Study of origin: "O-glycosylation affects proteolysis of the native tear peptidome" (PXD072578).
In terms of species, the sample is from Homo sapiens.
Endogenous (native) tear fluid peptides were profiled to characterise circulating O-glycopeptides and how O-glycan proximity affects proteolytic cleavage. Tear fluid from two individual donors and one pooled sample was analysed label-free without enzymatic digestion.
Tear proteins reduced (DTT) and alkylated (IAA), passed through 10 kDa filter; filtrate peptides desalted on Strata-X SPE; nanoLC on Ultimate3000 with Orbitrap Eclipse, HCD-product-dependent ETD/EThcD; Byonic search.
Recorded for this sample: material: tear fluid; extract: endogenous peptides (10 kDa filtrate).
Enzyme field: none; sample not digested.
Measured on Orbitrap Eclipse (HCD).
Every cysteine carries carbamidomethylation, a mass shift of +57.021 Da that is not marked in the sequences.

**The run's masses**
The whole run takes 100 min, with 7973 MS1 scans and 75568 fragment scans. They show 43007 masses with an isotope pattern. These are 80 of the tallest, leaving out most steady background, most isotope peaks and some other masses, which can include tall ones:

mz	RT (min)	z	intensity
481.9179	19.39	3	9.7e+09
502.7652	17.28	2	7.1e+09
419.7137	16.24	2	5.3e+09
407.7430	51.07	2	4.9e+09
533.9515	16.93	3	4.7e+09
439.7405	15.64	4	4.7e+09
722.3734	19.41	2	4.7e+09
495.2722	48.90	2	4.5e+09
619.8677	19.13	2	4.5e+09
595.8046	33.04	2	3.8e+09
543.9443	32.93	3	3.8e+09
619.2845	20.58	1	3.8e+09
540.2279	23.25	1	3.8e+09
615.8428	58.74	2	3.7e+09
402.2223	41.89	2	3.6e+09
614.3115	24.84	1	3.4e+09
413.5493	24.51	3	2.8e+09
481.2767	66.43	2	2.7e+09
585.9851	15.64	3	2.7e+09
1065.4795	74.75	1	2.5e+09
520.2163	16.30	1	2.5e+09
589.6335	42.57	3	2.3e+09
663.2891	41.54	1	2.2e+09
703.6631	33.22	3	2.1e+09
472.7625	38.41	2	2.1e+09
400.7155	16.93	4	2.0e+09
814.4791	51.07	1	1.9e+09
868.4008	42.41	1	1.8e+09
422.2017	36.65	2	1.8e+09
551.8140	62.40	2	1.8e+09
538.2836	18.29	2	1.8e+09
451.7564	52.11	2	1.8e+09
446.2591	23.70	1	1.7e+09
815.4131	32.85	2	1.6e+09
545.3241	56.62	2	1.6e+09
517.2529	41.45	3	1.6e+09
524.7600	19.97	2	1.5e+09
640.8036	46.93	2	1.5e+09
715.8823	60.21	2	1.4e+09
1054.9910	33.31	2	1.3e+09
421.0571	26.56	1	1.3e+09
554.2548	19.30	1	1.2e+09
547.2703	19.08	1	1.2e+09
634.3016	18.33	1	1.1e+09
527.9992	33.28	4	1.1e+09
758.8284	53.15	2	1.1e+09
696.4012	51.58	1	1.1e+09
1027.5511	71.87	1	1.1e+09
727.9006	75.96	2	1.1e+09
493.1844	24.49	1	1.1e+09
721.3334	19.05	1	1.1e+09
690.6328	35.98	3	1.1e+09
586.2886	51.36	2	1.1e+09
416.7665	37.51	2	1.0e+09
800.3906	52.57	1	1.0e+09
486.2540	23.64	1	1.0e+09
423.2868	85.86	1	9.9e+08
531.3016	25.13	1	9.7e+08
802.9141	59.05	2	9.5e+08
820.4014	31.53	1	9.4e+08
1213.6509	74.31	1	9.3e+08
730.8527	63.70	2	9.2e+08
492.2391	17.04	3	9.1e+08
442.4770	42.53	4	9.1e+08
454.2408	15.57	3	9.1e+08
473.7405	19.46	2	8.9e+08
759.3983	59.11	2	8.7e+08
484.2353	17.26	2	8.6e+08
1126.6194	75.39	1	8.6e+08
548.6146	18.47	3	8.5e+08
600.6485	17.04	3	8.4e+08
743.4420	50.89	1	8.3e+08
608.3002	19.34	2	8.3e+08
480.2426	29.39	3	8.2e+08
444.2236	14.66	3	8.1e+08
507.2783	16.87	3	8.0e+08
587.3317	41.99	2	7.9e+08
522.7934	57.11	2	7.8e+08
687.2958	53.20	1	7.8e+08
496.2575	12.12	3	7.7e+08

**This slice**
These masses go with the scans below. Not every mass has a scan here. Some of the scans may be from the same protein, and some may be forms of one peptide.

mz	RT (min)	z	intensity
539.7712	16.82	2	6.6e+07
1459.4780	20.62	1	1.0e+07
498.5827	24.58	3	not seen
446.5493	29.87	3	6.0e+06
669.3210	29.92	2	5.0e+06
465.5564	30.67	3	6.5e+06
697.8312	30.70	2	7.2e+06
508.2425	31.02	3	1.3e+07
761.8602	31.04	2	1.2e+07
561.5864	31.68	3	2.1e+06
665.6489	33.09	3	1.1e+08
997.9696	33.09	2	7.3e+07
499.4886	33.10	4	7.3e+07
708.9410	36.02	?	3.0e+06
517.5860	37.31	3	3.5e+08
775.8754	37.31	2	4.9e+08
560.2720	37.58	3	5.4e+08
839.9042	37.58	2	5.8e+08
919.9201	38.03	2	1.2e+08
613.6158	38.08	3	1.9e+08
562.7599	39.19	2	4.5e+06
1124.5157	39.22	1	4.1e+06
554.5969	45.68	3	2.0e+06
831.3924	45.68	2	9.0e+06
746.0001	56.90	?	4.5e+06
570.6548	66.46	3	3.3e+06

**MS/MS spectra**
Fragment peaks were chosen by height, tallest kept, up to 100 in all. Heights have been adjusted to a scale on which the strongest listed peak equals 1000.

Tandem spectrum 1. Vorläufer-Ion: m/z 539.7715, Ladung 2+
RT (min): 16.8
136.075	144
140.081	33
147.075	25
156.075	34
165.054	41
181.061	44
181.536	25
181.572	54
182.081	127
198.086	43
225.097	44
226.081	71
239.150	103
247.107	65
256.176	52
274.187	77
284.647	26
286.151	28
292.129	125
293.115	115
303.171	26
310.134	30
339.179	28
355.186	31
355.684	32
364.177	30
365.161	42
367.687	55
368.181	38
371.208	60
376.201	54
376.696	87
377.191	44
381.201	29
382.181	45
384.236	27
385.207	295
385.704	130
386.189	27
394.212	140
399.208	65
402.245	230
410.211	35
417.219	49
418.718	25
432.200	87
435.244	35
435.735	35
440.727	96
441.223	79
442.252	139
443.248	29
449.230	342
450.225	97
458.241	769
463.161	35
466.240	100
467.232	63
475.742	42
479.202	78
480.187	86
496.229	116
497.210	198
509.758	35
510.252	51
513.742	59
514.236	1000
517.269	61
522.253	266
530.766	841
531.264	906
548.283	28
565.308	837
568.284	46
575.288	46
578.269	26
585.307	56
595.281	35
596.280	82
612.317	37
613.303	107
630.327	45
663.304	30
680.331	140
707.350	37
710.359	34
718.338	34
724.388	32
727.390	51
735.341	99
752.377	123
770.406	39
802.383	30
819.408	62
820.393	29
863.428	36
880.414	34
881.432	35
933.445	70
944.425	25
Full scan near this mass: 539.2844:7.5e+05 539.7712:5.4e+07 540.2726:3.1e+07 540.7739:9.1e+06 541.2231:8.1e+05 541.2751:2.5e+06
Proposed peptide: QNRDVRQY (confidence 99%)
From: Lysozyme C (LYZ, P61626)
Matched peaks: {"imm Y": 136.075, "y1": 182.081, "b2-H2O": 225.097, "b2-NH3": 226.081, "internal VR": 256.176, "y2-H2O": 292.129, "y2-NH3": 293.115, "y2": 310.134, "a3": 371.208, "b6-H2O 2+": 376.201, "b6-NH3 2+": 376.696, "b3-H2O": 381.201, "b3-NH3": 382.181, "internal VRQ": 384.236, "b6 2+": 385.207, "b3": 399.208, "y6-NH3 2+": 410.211, "y6 2+": 418.718, "b7-NH3 2+": 440.727, "b7 2+": 449.230, "y3": 466.240, "y7-NH3 2+": 467.232, "y7 2+": 475.742, "b4-H2O": 496.229, "b4-NH3": 497.210, "b4": 514.236, "parent-H2O 2+": 530.766, "parent-NH3 2+": 531.264, "y4-NH3": 548.283, "y4": 565.308, "a5": 585.307, "b5-NH3": 596.280, "b5": 613.303, "y5-NH3": 663.304, "y5": 680.331, "b6-NH3": 752.377, "y6-NH3": 819.408, "y7-NH3": 933.445}

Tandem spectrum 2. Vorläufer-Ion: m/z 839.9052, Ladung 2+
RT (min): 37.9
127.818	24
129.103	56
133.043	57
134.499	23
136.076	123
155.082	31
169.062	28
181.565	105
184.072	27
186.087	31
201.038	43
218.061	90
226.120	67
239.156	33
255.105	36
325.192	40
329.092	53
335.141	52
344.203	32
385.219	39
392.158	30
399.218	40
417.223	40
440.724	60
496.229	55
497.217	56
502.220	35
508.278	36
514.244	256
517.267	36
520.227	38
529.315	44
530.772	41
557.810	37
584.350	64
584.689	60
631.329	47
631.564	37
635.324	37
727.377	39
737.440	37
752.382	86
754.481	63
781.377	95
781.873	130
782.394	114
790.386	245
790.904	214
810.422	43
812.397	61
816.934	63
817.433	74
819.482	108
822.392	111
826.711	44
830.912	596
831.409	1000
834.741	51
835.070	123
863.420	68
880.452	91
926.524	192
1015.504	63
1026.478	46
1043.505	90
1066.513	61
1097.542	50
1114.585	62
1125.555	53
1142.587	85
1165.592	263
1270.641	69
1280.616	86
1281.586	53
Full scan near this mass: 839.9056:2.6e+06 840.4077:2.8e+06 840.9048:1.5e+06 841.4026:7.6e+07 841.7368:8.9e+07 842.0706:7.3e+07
Compared with scan 1, the neutral mass is about 600.27 Da heavier. Shared peaks include scan 1's b3 and b4. Shifted by that mass: that scan's y3 to 1066.513 (y9 here), y4 to 1165.592 (y10 here), y5 to 1280.616 (y11 here).
Proposed peptide: QNRDVRQYVQGCGV (confidence 99%)
From: Lysozyme C (LYZ, P61626)
Matched peaks: {"imm C(cam)": 133.043, "imm Y": 136.076, "internal QG": 186.087, "internal GC": 218.061, "y3": 335.141, "y4": 392.158, "b3": 399.218, "b7-NH3 2+": 440.724, "b4-H2O": 496.229, "b4-NH3": 497.217, "b4": 514.244, "y5": 520.227, "b8 2+": 530.772, "b10-H2O 2+": 635.324, "b6-NH3": 752.382, "b13 2+": 781.377, "b13 2+ M+1": 781.873, "parent-H2O 2+": 830.912, "parent-NH3 2+": 831.409, "b7-NH3": 880.452, "b8-NH3": 1043.505, "y9": 1066.513, "b9-NH3": 1142.587, "y10": 1165.592, "b10-NH3": 1270.641, "y11": 1280.616}

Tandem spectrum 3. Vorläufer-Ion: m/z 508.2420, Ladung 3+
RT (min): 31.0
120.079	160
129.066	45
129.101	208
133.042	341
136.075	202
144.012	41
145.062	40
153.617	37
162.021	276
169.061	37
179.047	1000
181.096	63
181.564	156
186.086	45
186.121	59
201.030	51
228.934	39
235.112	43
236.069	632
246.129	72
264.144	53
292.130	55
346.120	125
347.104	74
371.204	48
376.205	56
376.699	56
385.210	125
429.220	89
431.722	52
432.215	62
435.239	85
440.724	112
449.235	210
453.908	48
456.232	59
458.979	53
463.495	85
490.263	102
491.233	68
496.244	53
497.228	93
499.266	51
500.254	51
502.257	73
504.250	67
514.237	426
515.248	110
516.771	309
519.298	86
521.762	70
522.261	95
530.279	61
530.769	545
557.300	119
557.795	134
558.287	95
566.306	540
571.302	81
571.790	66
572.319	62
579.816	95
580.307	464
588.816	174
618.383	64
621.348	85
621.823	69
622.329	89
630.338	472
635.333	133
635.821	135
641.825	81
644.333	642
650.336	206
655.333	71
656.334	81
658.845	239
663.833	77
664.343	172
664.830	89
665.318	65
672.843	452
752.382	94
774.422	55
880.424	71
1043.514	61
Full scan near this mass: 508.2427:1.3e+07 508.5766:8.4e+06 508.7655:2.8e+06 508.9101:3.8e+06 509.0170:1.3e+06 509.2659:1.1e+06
Relative to scan 2, the neutral mass is about 156.09 Da lighter. Recurring here: that scan's b4 and b8 2+. Shifted by that mass: scan 2's y3 to 179.047 (y1 here), y4 to 236.069 (y2 here).
Proposed peptide: QNRDVRQYVQGC (confidence 99%)
From: Lysozyme C (LYZ, P61626)
Matched peaks: {"imm C(cam)": 133.042, "imm Y": 136.075, "y1": 179.047, "internal QG": 186.086, "y2": 236.069, "internal QY": 292.130, "y3-H2O": 346.120, "y3-NH3": 347.104, "internal RDV": 371.204, "b6-H2O 2+": 376.205, "b6-NH3 2+": 376.699, "b6 2+": 385.210, "b7-NH3 2+": 440.724, "b7 2+": 449.235, "internal DVRQ": 499.266, "b4": 514.237, "b8-H2O 2+": 521.762, "b8-NH3 2+": 522.261, "b8 2+": 530.769, "b9-H2O 2+": 571.302, "b9-NH3 2+": 571.790, "b9 2+": 580.307, "b10-H2O 2+": 635.333, "b10-NH3 2+": 635.821, "b10 2+": 644.333, "b11-H2O 2+": 663.833, "b11 2+": 672.843, "b6-NH3": 752.382, "b7-NH3": 880.424, "b8-NH3": 1043.514}

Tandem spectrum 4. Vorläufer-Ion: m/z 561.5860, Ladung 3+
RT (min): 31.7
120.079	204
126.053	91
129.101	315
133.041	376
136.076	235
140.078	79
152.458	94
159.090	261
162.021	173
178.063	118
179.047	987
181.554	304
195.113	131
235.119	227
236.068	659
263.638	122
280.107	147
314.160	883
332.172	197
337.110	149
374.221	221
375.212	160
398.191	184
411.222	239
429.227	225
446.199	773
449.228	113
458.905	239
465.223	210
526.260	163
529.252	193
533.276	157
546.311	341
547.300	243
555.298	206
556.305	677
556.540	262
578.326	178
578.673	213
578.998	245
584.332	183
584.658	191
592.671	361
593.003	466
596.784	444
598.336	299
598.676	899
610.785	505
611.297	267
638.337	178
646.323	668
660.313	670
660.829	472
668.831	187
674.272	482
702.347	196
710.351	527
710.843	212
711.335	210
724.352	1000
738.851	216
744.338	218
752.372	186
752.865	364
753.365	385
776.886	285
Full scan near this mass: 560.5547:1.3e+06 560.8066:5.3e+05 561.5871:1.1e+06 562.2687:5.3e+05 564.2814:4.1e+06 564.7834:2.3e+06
Compared with scan 3, this peptide measures about 160.03 Da heavier. Recurring here: scan 3's y1 and y2. Moved by the same mass, divided by the ion's charge: scan 3's b4 to 674.272 (b5 here), b6 2+ to 465.223 (b7 2+ here), b7 2+ to 529.252 (b8 2+ here), b8 2+ to 610.785 (b9 2+ here), b9 2+ to 660.313 (b10 2+ here).
Proposed peptide: CQNRDVRQYVQGC (confidence 99%)
From: Lysozyme C (LYZ, P61626)
Matched peaks: {"a1": 133.041, "imm Y": 136.076, "y1": 179.047, "y2": 236.068, "b7 2+": 465.223, "b8 2+": 529.252, "internal VRQY": 547.300, "b9 2+": 610.785, "b10 2+": 660.313, "b5": 674.272, "b11 2+": 724.352, "b12-NH3 2+": 744.338, "b12 2+": 752.865, "b12 2+ M+1": 753.365}

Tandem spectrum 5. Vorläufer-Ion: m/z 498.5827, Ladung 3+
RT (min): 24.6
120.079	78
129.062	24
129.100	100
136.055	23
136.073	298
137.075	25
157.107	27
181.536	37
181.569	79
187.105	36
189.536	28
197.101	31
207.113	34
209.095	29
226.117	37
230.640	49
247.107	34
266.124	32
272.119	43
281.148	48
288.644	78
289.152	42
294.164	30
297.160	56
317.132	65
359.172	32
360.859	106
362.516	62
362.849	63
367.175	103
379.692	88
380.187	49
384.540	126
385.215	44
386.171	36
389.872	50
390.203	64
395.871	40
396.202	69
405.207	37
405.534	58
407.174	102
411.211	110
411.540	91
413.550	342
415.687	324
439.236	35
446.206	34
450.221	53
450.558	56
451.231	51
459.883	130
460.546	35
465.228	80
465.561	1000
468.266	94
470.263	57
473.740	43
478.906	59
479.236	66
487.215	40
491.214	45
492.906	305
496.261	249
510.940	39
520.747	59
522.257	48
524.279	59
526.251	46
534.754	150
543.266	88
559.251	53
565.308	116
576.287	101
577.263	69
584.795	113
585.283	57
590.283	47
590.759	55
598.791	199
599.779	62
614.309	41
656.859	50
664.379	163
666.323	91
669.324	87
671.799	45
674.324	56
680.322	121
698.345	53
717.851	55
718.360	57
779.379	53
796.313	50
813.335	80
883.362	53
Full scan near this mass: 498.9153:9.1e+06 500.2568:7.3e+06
Proposed peptide: RCQNRDVRQYV (confidence 99%)
From: Lysozyme C (LYZ, P61626)
Matched peaks: {"imm Y": 136.073, "y2": 281.148, "y6 2+": 390.203, "b6-NH3 2+": 407.174, "b6 2+": 415.687, "b7 2+": 465.228, "parent-NH3 3+": 492.906, "b8-NH3 2+": 534.754, "b8 2+": 543.266, "b4": 559.251, "y4": 565.308, "b9-NH3 2+": 598.791, "y5": 664.379, "y10 2+": 669.324, "b10-NH3 2+": 680.322, "b6-NH3": 813.335}

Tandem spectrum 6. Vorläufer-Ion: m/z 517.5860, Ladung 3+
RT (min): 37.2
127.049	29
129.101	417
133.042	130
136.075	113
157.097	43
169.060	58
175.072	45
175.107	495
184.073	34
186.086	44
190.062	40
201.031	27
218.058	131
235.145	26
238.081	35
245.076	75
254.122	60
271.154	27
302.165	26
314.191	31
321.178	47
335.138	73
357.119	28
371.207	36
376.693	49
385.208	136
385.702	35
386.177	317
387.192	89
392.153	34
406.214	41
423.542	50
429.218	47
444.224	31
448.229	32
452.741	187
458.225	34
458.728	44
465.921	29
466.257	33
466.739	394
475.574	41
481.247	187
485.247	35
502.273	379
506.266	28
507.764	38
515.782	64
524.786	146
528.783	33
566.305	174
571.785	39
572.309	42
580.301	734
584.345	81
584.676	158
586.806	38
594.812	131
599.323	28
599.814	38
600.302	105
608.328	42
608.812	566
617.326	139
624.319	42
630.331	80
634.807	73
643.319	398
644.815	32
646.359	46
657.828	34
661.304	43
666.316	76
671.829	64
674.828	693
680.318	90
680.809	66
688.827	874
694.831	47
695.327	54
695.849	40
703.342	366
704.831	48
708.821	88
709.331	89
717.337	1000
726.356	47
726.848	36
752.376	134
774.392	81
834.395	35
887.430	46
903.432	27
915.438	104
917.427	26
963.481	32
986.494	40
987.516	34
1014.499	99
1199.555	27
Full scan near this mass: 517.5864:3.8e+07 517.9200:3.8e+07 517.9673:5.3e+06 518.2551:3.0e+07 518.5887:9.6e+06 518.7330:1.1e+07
Compared with scan 2, the neutral mass is about 128.06 Da lighter. Shared peaks include that scan's y3 and y4. Moved by the same mass, divided by the ion's charge: that scan's b3 to 271.154 (b2 here), b4 to 386.177 (b3 here), b8 2+ to 466.739 (b7 2+ here), b13 2+ to 717.337 (b12 2+ here).
Proposed peptide: NRDVRQYVQGCGV (confidence 99%)
From: Lysozyme C (LYZ, P61626)
Matched peaks: {"imm C(cam)": 133.042, "imm Y": 136.075, "y2-H2O": 157.097, "y2": 175.107, "internal QG": 186.086, "internal GC-CO": 190.062, "internal GC": 218.058, "b2-NH3": 254.122, "b2": 271.154, "b5 2+": 321.178, "y3": 335.138, "b6-NH3 2+": 376.693, "b6 2+": 385.208, "b3": 386.177, "y4": 392.153, "internal RQY": 448.229, "b7-NH3 2+": 458.225, "b7 2+": 466.739, "b4": 485.247, "b8-NH3 2+": 507.764, "b9-NH3 2+": 571.785, "b9 2+": 580.301, "b10-H2O 2+": 599.814, "b10-NH3 2+": 600.302, "b10 2+": 608.812, "b5-NH3": 624.319, "b11-NH3 2+": 680.318, "b11 2+": 688.827, "b12-NH3 2+": 708.821, "b12 2+": 717.337, "b6-NH3": 752.376, "b7-NH3": 915.438, "b8-NH3": 1014.499}

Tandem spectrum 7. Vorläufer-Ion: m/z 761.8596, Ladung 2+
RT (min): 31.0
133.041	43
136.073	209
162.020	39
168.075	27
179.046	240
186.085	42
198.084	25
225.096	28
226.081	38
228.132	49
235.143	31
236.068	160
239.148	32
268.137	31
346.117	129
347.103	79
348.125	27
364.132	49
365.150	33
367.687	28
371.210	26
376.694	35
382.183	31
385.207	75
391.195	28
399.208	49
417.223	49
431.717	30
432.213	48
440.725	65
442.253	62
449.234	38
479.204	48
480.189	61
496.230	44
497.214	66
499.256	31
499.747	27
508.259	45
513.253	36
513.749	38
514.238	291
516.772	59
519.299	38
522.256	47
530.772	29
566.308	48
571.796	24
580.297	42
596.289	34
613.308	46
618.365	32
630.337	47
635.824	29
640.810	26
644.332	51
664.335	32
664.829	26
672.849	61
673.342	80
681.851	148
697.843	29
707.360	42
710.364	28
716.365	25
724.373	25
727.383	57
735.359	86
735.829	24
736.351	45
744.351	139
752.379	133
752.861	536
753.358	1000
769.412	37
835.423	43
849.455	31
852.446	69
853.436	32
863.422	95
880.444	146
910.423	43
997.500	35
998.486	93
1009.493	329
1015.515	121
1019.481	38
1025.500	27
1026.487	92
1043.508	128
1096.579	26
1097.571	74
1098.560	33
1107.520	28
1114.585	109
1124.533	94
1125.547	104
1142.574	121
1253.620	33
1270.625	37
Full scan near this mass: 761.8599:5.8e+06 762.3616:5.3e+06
Same neutral mass as scan 3, at another charge and at about the same time. Recurring here: that scan's b6 2+, b7 2+, b8 2+, b9 2+, b10 2+, b11 2+, y1 and y2.
Proposed peptide: QNRDVRQYVQGC (confidence 99%)
From: Lysozyme C (LYZ, P61626)
Matched peaks: {"imm Y": 136.073, "y1": 179.046, "b2-H2O": 225.096, "b2-NH3": 226.081, "y2": 236.068, "y3-H2O": 346.117, "y3-NH3": 347.103, "y3": 364.132, "a3": 371.210, "b6-NH3 2+": 376.694, "b3-NH3": 382.183, "b6 2+": 385.207, "b3": 399.208, "b7-NH3 2+": 440.725, "b7 2+": 449.234, "b4-H2O": 496.230, "b4-NH3": 497.214, "b4": 514.238, "b8-NH3 2+": 522.256, "b8 2+": 530.772, "b9-NH3 2+": 571.796, "b9 2+": 580.297, "b5-NH3": 596.289, "b5": 613.308, "b10-NH3 2+": 635.824, "y10 2+": 640.810, "b10 2+": 644.332, "b11-NH3 2+": 664.335, "b11 2+": 672.849, "y11 2+": 697.843, "b6-NH3": 752.379, "parent-H2O 2+": 752.861, "parent-NH3 2+": 753.358, "b6": 769.412, "b7-NH3": 880.444, "y7": 910.423, "y8": 1009.493, "b8-NH3": 1043.508, "y9": 1124.533, "b9-NH3": 1142.574, "b10-NH3": 1270.625}

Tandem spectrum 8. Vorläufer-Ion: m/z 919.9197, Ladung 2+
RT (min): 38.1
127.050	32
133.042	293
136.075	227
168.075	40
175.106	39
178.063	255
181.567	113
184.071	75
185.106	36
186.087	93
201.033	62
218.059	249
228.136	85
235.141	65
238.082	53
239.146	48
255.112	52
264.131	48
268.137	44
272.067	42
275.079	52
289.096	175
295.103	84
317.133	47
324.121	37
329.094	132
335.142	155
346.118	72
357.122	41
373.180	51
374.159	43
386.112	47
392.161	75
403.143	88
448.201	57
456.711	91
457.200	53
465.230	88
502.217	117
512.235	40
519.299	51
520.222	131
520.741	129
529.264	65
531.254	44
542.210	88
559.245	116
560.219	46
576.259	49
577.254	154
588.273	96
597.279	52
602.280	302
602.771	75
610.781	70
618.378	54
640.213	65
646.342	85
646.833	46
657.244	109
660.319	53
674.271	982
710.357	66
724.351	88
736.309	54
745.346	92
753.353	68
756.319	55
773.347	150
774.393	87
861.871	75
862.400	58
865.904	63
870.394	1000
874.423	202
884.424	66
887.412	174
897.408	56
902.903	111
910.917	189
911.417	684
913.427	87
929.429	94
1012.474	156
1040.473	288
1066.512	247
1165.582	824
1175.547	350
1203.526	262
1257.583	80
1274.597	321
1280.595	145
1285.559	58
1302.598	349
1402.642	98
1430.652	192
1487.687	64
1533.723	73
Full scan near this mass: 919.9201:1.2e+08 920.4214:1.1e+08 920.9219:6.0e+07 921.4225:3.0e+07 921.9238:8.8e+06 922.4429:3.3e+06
Compared with scan 4, this peptide measures about 156.09 Da heavier. Recurring here: that scan's b5, b7 2+, b9 2+, b10 2+ and b11 2+. Moved by the same mass: scan 4's y1 to 335.142 (y3 here), y2 to 392.161 (y4 here).
Proposed peptide: CQNRDVRQYVQGCGV (confidence 99%)
From: Lysozyme C (LYZ, P61626)
Matched peaks: {"a1": 133.042, "imm Y": 136.075, "y2": 175.106, "internal QG": 186.087, "internal GC": 218.059, "internal VQ": 228.136, "b2-NH3": 272.067, "internal GCG": 275.079, "b2": 289.096, "y3": 335.142, "internal QGC": 346.118, "b3-NH3": 386.112, "y4": 392.161, "b3": 403.143, "b7-NH3 2+": 456.711, "b7 2+": 465.230, "y5": 520.222, "b8-NH3 2+": 520.741, "b4-NH3": 542.210, "b4": 559.245, "b9-NH3 2+": 602.280, "b9 2+": 610.781, "b5-NH3": 657.244, "b10 2+": 660.319, "b5": 674.271, "y12-NH3 2+": 710.357, "b11 2+": 724.351, "a6": 745.346, "b6-NH3": 756.319, "b6": 773.347, "parent-H2O 2+": 910.917, "parent-NH3 2+": 911.417, "b7": 929.429, "b8-NH3": 1040.473, "y9": 1066.512, "y10": 1165.582, "b9-NH3": 1203.526, "y11": 1280.595, "b10-NH3": 1302.598, "b11-NH3": 1430.652, "b12-NH3": 1487.687, "y13-NH3": 1533.723}

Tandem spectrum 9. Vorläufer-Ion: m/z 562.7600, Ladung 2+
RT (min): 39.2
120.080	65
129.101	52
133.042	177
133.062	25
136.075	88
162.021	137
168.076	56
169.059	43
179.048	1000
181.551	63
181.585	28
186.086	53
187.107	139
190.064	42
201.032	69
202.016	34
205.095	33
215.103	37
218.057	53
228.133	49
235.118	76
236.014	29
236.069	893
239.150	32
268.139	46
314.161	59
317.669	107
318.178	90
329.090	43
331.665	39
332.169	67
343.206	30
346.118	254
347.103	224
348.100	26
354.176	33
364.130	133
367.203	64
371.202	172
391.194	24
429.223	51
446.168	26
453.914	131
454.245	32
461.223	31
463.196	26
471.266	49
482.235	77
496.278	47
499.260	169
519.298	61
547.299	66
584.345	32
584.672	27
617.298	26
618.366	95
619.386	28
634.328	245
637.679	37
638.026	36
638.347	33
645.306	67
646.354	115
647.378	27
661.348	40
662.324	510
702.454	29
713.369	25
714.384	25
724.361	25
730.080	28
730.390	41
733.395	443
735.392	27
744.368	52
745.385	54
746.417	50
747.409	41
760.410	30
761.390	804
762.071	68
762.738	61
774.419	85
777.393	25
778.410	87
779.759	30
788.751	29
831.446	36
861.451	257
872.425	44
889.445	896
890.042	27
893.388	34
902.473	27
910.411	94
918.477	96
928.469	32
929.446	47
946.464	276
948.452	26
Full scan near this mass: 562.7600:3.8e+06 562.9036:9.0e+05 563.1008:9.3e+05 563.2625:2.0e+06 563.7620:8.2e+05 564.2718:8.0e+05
Against scan 3, this peptide measures about 398.20 Da lighter. Recurring here: scan 3's y1 and y2. Moved by the same mass, divided by the ion's charge: scan 3's b8 2+ to 331.665 (b5 2+ here).
Proposed peptide: DVRQYVQGC (confidence 99%)
From: Lysozyme C (LYZ, P61626)
Matched peaks: {"imm C(cam)": 133.042, "imm Y": 136.075, "y1": 179.048, "internal QG": 186.086, "a2": 187.107, "b2": 215.103, "y2-H2O": 218.057, "internal VQ": 228.133, "y2": 236.069, "b5 2+": 331.665, "a3": 343.206, "y3-H2O": 346.118, "y3-NH3": 347.103, "b3-NH3": 354.176, "y3": 364.130, "b3": 371.202, "internal QYV": 391.194, "y4-NH3": 446.168, "y4": 463.196, "a4": 471.266, "b4-NH3": 482.235, "b4": 499.260, "internal VRQY": 547.299, "a5": 634.328, "b5": 662.324, "a6": 733.395, "b6-NH3": 744.368, "b6": 761.390, "a7": 861.451, "b7-NH3": 872.425, "b7": 889.445, "y7-NH3": 893.388, "y7": 910.411, "a8": 918.477, "b8-H2O": 928.469, "b8-NH3": 929.446, "b8": 946.464}

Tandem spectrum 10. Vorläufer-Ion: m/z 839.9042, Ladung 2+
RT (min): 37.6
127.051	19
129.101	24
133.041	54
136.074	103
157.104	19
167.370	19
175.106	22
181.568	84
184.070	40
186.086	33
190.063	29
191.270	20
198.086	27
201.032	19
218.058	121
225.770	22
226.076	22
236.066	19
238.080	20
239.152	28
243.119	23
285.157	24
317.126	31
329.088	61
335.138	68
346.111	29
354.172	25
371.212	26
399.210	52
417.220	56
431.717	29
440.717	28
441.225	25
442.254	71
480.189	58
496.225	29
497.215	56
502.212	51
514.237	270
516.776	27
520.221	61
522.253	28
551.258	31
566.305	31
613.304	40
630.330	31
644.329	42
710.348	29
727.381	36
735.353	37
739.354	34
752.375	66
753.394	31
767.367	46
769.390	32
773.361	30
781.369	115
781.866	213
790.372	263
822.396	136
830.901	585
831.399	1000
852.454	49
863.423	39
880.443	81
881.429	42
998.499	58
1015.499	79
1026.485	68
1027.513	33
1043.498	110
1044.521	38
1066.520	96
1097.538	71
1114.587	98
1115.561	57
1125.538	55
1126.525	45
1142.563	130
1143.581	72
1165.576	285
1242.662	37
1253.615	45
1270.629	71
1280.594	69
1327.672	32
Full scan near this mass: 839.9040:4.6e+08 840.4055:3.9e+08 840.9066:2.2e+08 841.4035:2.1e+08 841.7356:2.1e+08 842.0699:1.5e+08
The same precursor as scan 2 and at about the same time. The peaks in common include scan 2's b3, b4, b13 2+, y3, y5, y9, y10 and y11.
Proposed peptide: QNRDVRQYVQGCGV (confidence 99%)
From: Lysozyme C (LYZ, P61626)
Matched peaks: {"imm Y": 136.074, "y2": 175.106, "internal QG": 186.086, "internal GC-CO": 190.063, "internal GC": 218.058, "internal VQG": 285.157, "y3-H2O": 317.126, "y3": 335.138, "a3": 371.212, "b3": 399.210, "b7-NH3 2+": 440.717, "b4-H2O": 496.225, "b4-NH3": 497.215, "b4": 514.237, "y5": 520.221, "b8-NH3 2+": 522.253, "b5": 613.304, "b10 2+": 644.329, "y12-NH3 2+": 710.348, "b6-NH3": 752.375, "y13-NH3 2+": 767.367, "b13 2+": 781.369, "b13 2+ M+1": 781.866, "parent-H2O 2+": 830.901, "parent-NH3 2+": 831.399, "b7-NH3": 880.443, "b8-NH3": 1043.498, "y9": 1066.520, "b9-NH3": 1142.563, "y10": 1165.576, "b10-NH3": 1270.629, "y11": 1280.594}

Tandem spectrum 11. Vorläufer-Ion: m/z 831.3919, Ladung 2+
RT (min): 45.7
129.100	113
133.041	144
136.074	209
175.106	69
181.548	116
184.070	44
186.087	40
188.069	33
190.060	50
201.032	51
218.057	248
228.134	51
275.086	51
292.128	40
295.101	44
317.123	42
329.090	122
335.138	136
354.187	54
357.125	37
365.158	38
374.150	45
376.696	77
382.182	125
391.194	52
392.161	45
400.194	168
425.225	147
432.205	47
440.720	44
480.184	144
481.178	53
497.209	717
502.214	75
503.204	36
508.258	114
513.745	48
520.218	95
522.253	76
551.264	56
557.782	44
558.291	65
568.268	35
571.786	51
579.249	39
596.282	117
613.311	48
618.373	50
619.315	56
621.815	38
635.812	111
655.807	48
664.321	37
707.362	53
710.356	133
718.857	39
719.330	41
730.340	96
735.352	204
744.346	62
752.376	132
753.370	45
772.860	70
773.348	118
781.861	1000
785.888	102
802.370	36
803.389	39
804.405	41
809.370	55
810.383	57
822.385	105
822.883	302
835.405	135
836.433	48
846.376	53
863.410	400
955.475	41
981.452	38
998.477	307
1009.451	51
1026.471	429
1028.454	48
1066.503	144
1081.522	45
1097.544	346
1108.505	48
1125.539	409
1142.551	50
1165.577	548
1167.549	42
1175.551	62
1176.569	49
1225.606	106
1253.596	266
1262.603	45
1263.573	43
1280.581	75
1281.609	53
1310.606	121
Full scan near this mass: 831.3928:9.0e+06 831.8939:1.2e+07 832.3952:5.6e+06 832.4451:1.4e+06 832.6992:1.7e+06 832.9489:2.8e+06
Against scan 10, this peptide measures about 17.02 Da lighter. Shared peaks include that scan's y2, y3, y5, y9, y10 and y11. Moved by the same mass, divided by the ion's charge: scan 10's b3 to 382.182, b4 to 497.209, b5 to 596.282, b10 2+ to 635.812, b13 2+ to 772.860.
Proposed peptide: (pyro)-QNRDVRQYVQGCGV (confidence 99%)
From: Lysozyme C (LYZ, P61626)
Matched peaks: {"imm C(cam)": 133.041, "imm Y": 136.074, "y2": 175.106, "internal QG": 186.087, "internal GC": 218.057, "internal VQ": 228.134, "internal QY": 292.128, "y3": 335.138, "a3": 354.187, "b3-NH3": 365.158, "y4-H2O": 374.150, "b3": 382.182, "internal QYV": 391.194, "y4": 392.161, "b7-NH3 2+": 432.205, "b7 2+": 440.720, "b4-NH3": 480.184, "b4": 497.209, "b8-NH3 2+": 513.745, "y5": 520.218, "b8 2+": 522.253, "b9 2+": 571.786, "b5-NH3": 579.249, "b5": 596.282, "b10 2+": 635.812, "b11-NH3 2+": 655.807, "b11 2+": 664.321, "y12-NH3 2+": 710.356, "y12 2+": 718.857, "b6-NH3": 735.352, "b12 2+": 744.346, "b6": 752.376, "b13 2+": 772.860, "parent-H2O 2+": 822.385, "parent-NH3 2+": 822.883, "b7-NH3": 863.410, "b8-NH3": 1026.471, "y9": 1066.503, "b9-NH3": 1125.539, "b9": 1142.551, "y10": 1165.577, "b10-NH3": 1253.596, "y11-H2O": 1262.603, "y11-NH3": 1263.573, "y11": 1280.581, "b11-NH3": 1310.606}

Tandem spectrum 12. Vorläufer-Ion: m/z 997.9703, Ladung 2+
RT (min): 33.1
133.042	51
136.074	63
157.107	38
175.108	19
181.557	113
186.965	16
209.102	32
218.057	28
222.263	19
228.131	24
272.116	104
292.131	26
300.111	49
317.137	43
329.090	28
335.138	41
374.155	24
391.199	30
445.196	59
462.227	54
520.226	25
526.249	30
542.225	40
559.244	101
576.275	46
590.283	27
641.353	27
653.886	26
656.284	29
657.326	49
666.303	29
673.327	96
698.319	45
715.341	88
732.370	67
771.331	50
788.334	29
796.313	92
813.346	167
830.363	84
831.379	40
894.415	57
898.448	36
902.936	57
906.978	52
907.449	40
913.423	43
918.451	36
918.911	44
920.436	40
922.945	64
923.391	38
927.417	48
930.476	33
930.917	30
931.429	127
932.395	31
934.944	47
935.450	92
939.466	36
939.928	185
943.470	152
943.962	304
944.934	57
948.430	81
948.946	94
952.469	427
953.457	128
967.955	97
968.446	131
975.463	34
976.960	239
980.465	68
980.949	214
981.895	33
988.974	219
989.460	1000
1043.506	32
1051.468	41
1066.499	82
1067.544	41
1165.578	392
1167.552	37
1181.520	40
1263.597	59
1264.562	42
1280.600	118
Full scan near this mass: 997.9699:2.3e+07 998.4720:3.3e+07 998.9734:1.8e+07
Compared with scan 8, this peptide measures about 156.10 Da heavier. Shared peaks include that scan's y2, y3, y5, y9, y10 and y11. Moved by the same mass: that scan's b2 to 445.196 (b3 here), b3 to 559.244 (b4 here), b4 to 715.341 (b5 here), b5 to 830.363 (b6 here).
Proposed peptide: RCQNRDVRQYVQGCGV (confidence 99%)
From: Lysozyme C (LYZ, P61626)
Matched peaks: {"imm C(cam)": 133.042, "imm Y": 136.074, "y2": 175.108, "b2-NH3": 300.111, "b2": 317.137, "y3": 335.138, "internal QYV": 391.199, "b3": 445.196, "y5": 520.226, "b4": 559.244, "b5-NH3": 698.319, "b5": 715.341, "b6-NH3": 813.346, "b6": 830.363, "y14-NH3 2+": 831.379, "b15-NH3 2+": 930.917, "parent-H2O 2+": 988.974, "parent-NH3 2+": 989.460, "y9": 1066.499, "b8-H2O": 1067.544, "y10": 1165.578, "y11-NH3": 1263.597, "y11": 1280.600}

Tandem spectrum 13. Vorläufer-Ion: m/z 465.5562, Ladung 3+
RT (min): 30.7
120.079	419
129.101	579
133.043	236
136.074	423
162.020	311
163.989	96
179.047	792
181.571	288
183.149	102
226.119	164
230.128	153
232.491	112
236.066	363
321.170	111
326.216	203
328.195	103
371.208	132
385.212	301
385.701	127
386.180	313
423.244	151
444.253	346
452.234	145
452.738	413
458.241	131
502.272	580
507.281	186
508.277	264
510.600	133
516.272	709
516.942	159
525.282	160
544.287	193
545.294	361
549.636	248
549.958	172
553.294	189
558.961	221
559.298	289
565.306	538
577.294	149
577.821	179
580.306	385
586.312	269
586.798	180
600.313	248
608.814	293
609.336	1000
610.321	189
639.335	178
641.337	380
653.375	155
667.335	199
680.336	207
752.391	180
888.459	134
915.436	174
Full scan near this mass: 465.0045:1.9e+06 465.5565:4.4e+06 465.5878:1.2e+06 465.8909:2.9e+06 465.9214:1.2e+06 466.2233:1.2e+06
Compared with scan 3, the neutral mass is about 128.06 Da lighter. The peaks in common include scan 3's y1 and y2. Shifted by that mass, divided by the ion's charge: that scan's b4 to 386.180 (b3 here), b7 2+ to 385.212 (b6 2+ here), b9 2+ to 516.272 (b8 2+ here), b10 2+ to 580.306 (b9 2+ here), b11 2+ to 608.814 (b10 2+ here).
Proposed peptide: NRDVRQYVQGC (confidence 99%)
From: Lysozyme C (LYZ, P61626)
Matched peaks: {"imm C(cam)": 133.043, "imm Y": 136.074, "y1": 179.047, "y2": 236.066, "b6 2+": 385.212, "b3": 386.180, "b8 2+": 516.272, "b9 2+": 580.306, "b10 2+": 608.814, "b5": 641.337, "b6-NH3": 752.391, "b7-NH3": 915.436}

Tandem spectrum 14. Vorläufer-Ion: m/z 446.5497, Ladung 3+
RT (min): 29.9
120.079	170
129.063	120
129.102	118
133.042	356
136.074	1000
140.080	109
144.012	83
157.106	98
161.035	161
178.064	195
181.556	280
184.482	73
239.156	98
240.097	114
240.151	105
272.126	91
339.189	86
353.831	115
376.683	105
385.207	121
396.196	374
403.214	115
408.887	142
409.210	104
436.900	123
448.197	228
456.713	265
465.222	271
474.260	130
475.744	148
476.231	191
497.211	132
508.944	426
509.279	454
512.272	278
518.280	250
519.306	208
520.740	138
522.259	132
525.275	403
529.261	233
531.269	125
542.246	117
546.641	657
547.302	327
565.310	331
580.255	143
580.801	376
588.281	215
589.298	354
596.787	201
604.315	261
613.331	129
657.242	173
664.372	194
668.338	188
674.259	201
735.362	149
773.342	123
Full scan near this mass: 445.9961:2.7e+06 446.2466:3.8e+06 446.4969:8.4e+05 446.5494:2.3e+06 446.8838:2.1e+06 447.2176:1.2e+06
Relative to scan 5, this peptide measures about 156.10 Da lighter. Recurring here: scan 5's y4 and y5. Shifted by that mass, divided by the ion's charge: scan 5's b8 2+ to 465.222 (b7 2+ here).
Proposed peptide: CQNRDVRQYV (confidence 99%)
From: Lysozyme C (LYZ, P61626)
Matched peaks: {"a1": 133.042, "imm Y": 136.074, "y3": 409.210, "b7-NH3 2+": 456.713, "b7 2+": 465.222, "b8-NH3 2+": 520.740, "y8 2+": 525.275, "b8 2+": 529.261, "y4-H2O": 547.302, "y4": 565.310, "y9-NH3 2+": 580.801, "y9 2+": 589.298, "b5-NH3": 657.242, "y5": 664.372, "b5": 674.259, "b6": 773.342}

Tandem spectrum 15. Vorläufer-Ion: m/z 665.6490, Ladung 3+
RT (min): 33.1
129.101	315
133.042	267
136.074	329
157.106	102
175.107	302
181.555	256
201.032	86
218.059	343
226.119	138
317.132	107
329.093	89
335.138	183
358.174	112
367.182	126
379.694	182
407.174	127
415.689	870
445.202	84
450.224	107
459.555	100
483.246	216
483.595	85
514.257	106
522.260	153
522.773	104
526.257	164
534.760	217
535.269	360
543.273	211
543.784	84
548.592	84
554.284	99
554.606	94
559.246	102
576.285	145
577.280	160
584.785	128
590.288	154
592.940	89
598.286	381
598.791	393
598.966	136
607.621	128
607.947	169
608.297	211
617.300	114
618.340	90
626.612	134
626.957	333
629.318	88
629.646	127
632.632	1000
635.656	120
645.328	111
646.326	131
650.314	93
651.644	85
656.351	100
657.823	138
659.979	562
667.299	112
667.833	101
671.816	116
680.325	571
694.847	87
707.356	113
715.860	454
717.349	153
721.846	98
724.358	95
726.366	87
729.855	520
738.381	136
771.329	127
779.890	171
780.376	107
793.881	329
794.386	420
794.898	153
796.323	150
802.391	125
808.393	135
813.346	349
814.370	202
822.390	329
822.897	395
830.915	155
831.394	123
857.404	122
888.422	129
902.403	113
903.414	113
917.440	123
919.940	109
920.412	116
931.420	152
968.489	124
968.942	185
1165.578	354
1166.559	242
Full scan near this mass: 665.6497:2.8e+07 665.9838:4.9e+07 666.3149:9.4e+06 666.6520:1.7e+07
The same neutral mass as scan 12, in a different charge state and at about the same time. Shared peaks include that scan's b3, b4, y2, y3 and y10.
Proposed peptide: RCQNRDVRQYVQGCGV (confidence 99%)
From: Lysozyme C (LYZ, P61626)
Matched peaks: {"imm C(cam)": 133.042, "imm Y": 136.074, "y2": 175.107, "y3": 335.138, "b5 2+": 358.174, "b6-NH3 2+": 407.174, "b6 2+": 415.689, "b3": 445.202, "b8-NH3 2+": 534.760, "b8 2+": 543.273, "b4": 559.246, "b9-H2O 2+": 598.286, "b9-NH3 2+": 598.791, "parent-NH3 3+": 659.979, "b10-NH3 2+": 680.325, "b11-NH3 2+": 729.855, "b11 2+": 738.381, "b12-NH3 2+": 793.881, "b12-NH3 2+ M+1": 794.386, "b12 2+": 802.391, "b6-NH3": 813.346, "b13-NH3 2+": 822.390, "b13-NH3 2+ M+1": 822.897, "b13 2+": 830.915, "y14-NH3 2+": 831.394, "b14-NH3 2+": 902.403, "y15 2+": 919.940, "y10": 1165.578}

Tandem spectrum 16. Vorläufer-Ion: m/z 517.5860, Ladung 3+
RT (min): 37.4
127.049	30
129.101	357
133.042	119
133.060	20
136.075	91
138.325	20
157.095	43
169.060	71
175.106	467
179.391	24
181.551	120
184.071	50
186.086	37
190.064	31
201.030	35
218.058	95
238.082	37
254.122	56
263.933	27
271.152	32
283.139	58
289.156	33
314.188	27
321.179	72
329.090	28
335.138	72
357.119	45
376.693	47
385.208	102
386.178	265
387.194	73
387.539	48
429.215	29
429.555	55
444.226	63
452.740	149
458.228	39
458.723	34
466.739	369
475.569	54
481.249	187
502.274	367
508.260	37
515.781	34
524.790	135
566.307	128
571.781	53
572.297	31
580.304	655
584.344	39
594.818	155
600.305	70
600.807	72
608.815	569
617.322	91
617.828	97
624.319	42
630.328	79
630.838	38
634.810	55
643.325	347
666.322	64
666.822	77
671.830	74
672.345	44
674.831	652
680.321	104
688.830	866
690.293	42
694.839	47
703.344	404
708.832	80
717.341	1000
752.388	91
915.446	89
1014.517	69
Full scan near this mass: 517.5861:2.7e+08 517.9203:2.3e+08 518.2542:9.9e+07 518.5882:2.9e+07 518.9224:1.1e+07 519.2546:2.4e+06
Same precursor as scan 6 and at about the same time. Shared peaks include that scan's b6 2+, b7 2+, b9 2+, b10 2+, b11 2+, b12 2+, y2 and y3.
Proposed peptide: NRDVRQYVQGCGV (confidence 99%)
From: Lysozyme C (LYZ, P61626)
Matched peaks: {"imm Y": 136.075, "y2": 175.106, "internal QG": 186.086, "internal GC-CO": 190.064, "internal GC": 218.058, "b2": 271.152, "b5 2+": 321.179, "y3": 335.138, "b6-NH3 2+": 376.693, "b6 2+": 385.208, "b3": 386.178, "b7-NH3 2+": 458.228, "b7 2+": 466.739, "b9 2+": 580.304, "b10-NH3 2+": 600.305, "b10-NH3 2+ M+1": 600.807, "b10 2+": 608.815, "b5-NH3": 624.319, "b11-NH3 2+": 680.321, "b11 2+": 688.830, "b12-NH3 2+": 708.832, "b12 2+": 717.341, "b6-NH3": 752.388, "b7-NH3": 915.446, "b8-NH3": 1014.517}

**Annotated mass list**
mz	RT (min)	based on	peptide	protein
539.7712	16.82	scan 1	QNRDVRQY	LYZ
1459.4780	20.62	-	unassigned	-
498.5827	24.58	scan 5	RCQNRDVRQYV	LYZ
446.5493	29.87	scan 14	CQNRDVRQYV	LYZ
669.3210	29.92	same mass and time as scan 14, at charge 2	CQNRDVRQYV	LYZ
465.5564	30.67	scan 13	NRDVRQYVQGC	LYZ
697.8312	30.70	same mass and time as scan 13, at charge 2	NRDVRQYVQGC	LYZ
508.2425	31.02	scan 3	QNRDVRQYVQGC	LYZ
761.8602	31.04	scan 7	QNRDVRQYVQGC	LYZ
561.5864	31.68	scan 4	CQNRDVRQYVQGC	LYZ
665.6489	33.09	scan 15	RCQNRDVRQYVQGCGV	LYZ
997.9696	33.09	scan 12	RCQNRDVRQYVQGCGV	LYZ
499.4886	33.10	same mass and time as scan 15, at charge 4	RCQNRDVRQYVQGCGV	LYZ
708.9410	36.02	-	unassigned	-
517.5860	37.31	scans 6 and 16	NRDVRQYVQGCGV	LYZ
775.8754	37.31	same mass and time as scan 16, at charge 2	NRDVRQYVQGCGV	LYZ
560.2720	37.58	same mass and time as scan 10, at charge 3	QNRDVRQYVQGCGV	LYZ
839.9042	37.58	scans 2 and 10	QNRDVRQYVQGCGV	LYZ
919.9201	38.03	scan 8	CQNRDVRQYVQGCGV	LYZ
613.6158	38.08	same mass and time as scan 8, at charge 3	CQNRDVRQYVQGCGV	LYZ
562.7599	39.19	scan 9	DVRQYVQGC	LYZ
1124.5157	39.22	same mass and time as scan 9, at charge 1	DVRQYVQGC	LYZ
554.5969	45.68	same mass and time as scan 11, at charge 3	(pyro)-QNRDVRQYVQGCGV	LYZ
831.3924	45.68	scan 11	(pyro)-QNRDVRQYVQGCGV	LYZ
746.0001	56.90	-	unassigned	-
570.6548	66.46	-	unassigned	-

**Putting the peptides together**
- Scans 1, 2, 3, 4, 5, 6, 7, 8, 9, 10, 11, 12, 13, 14, 15 and 16: 11 peptides of Lysozyme C (LYZ, P61626). These scans cover residues 133-148 of its 148 residues.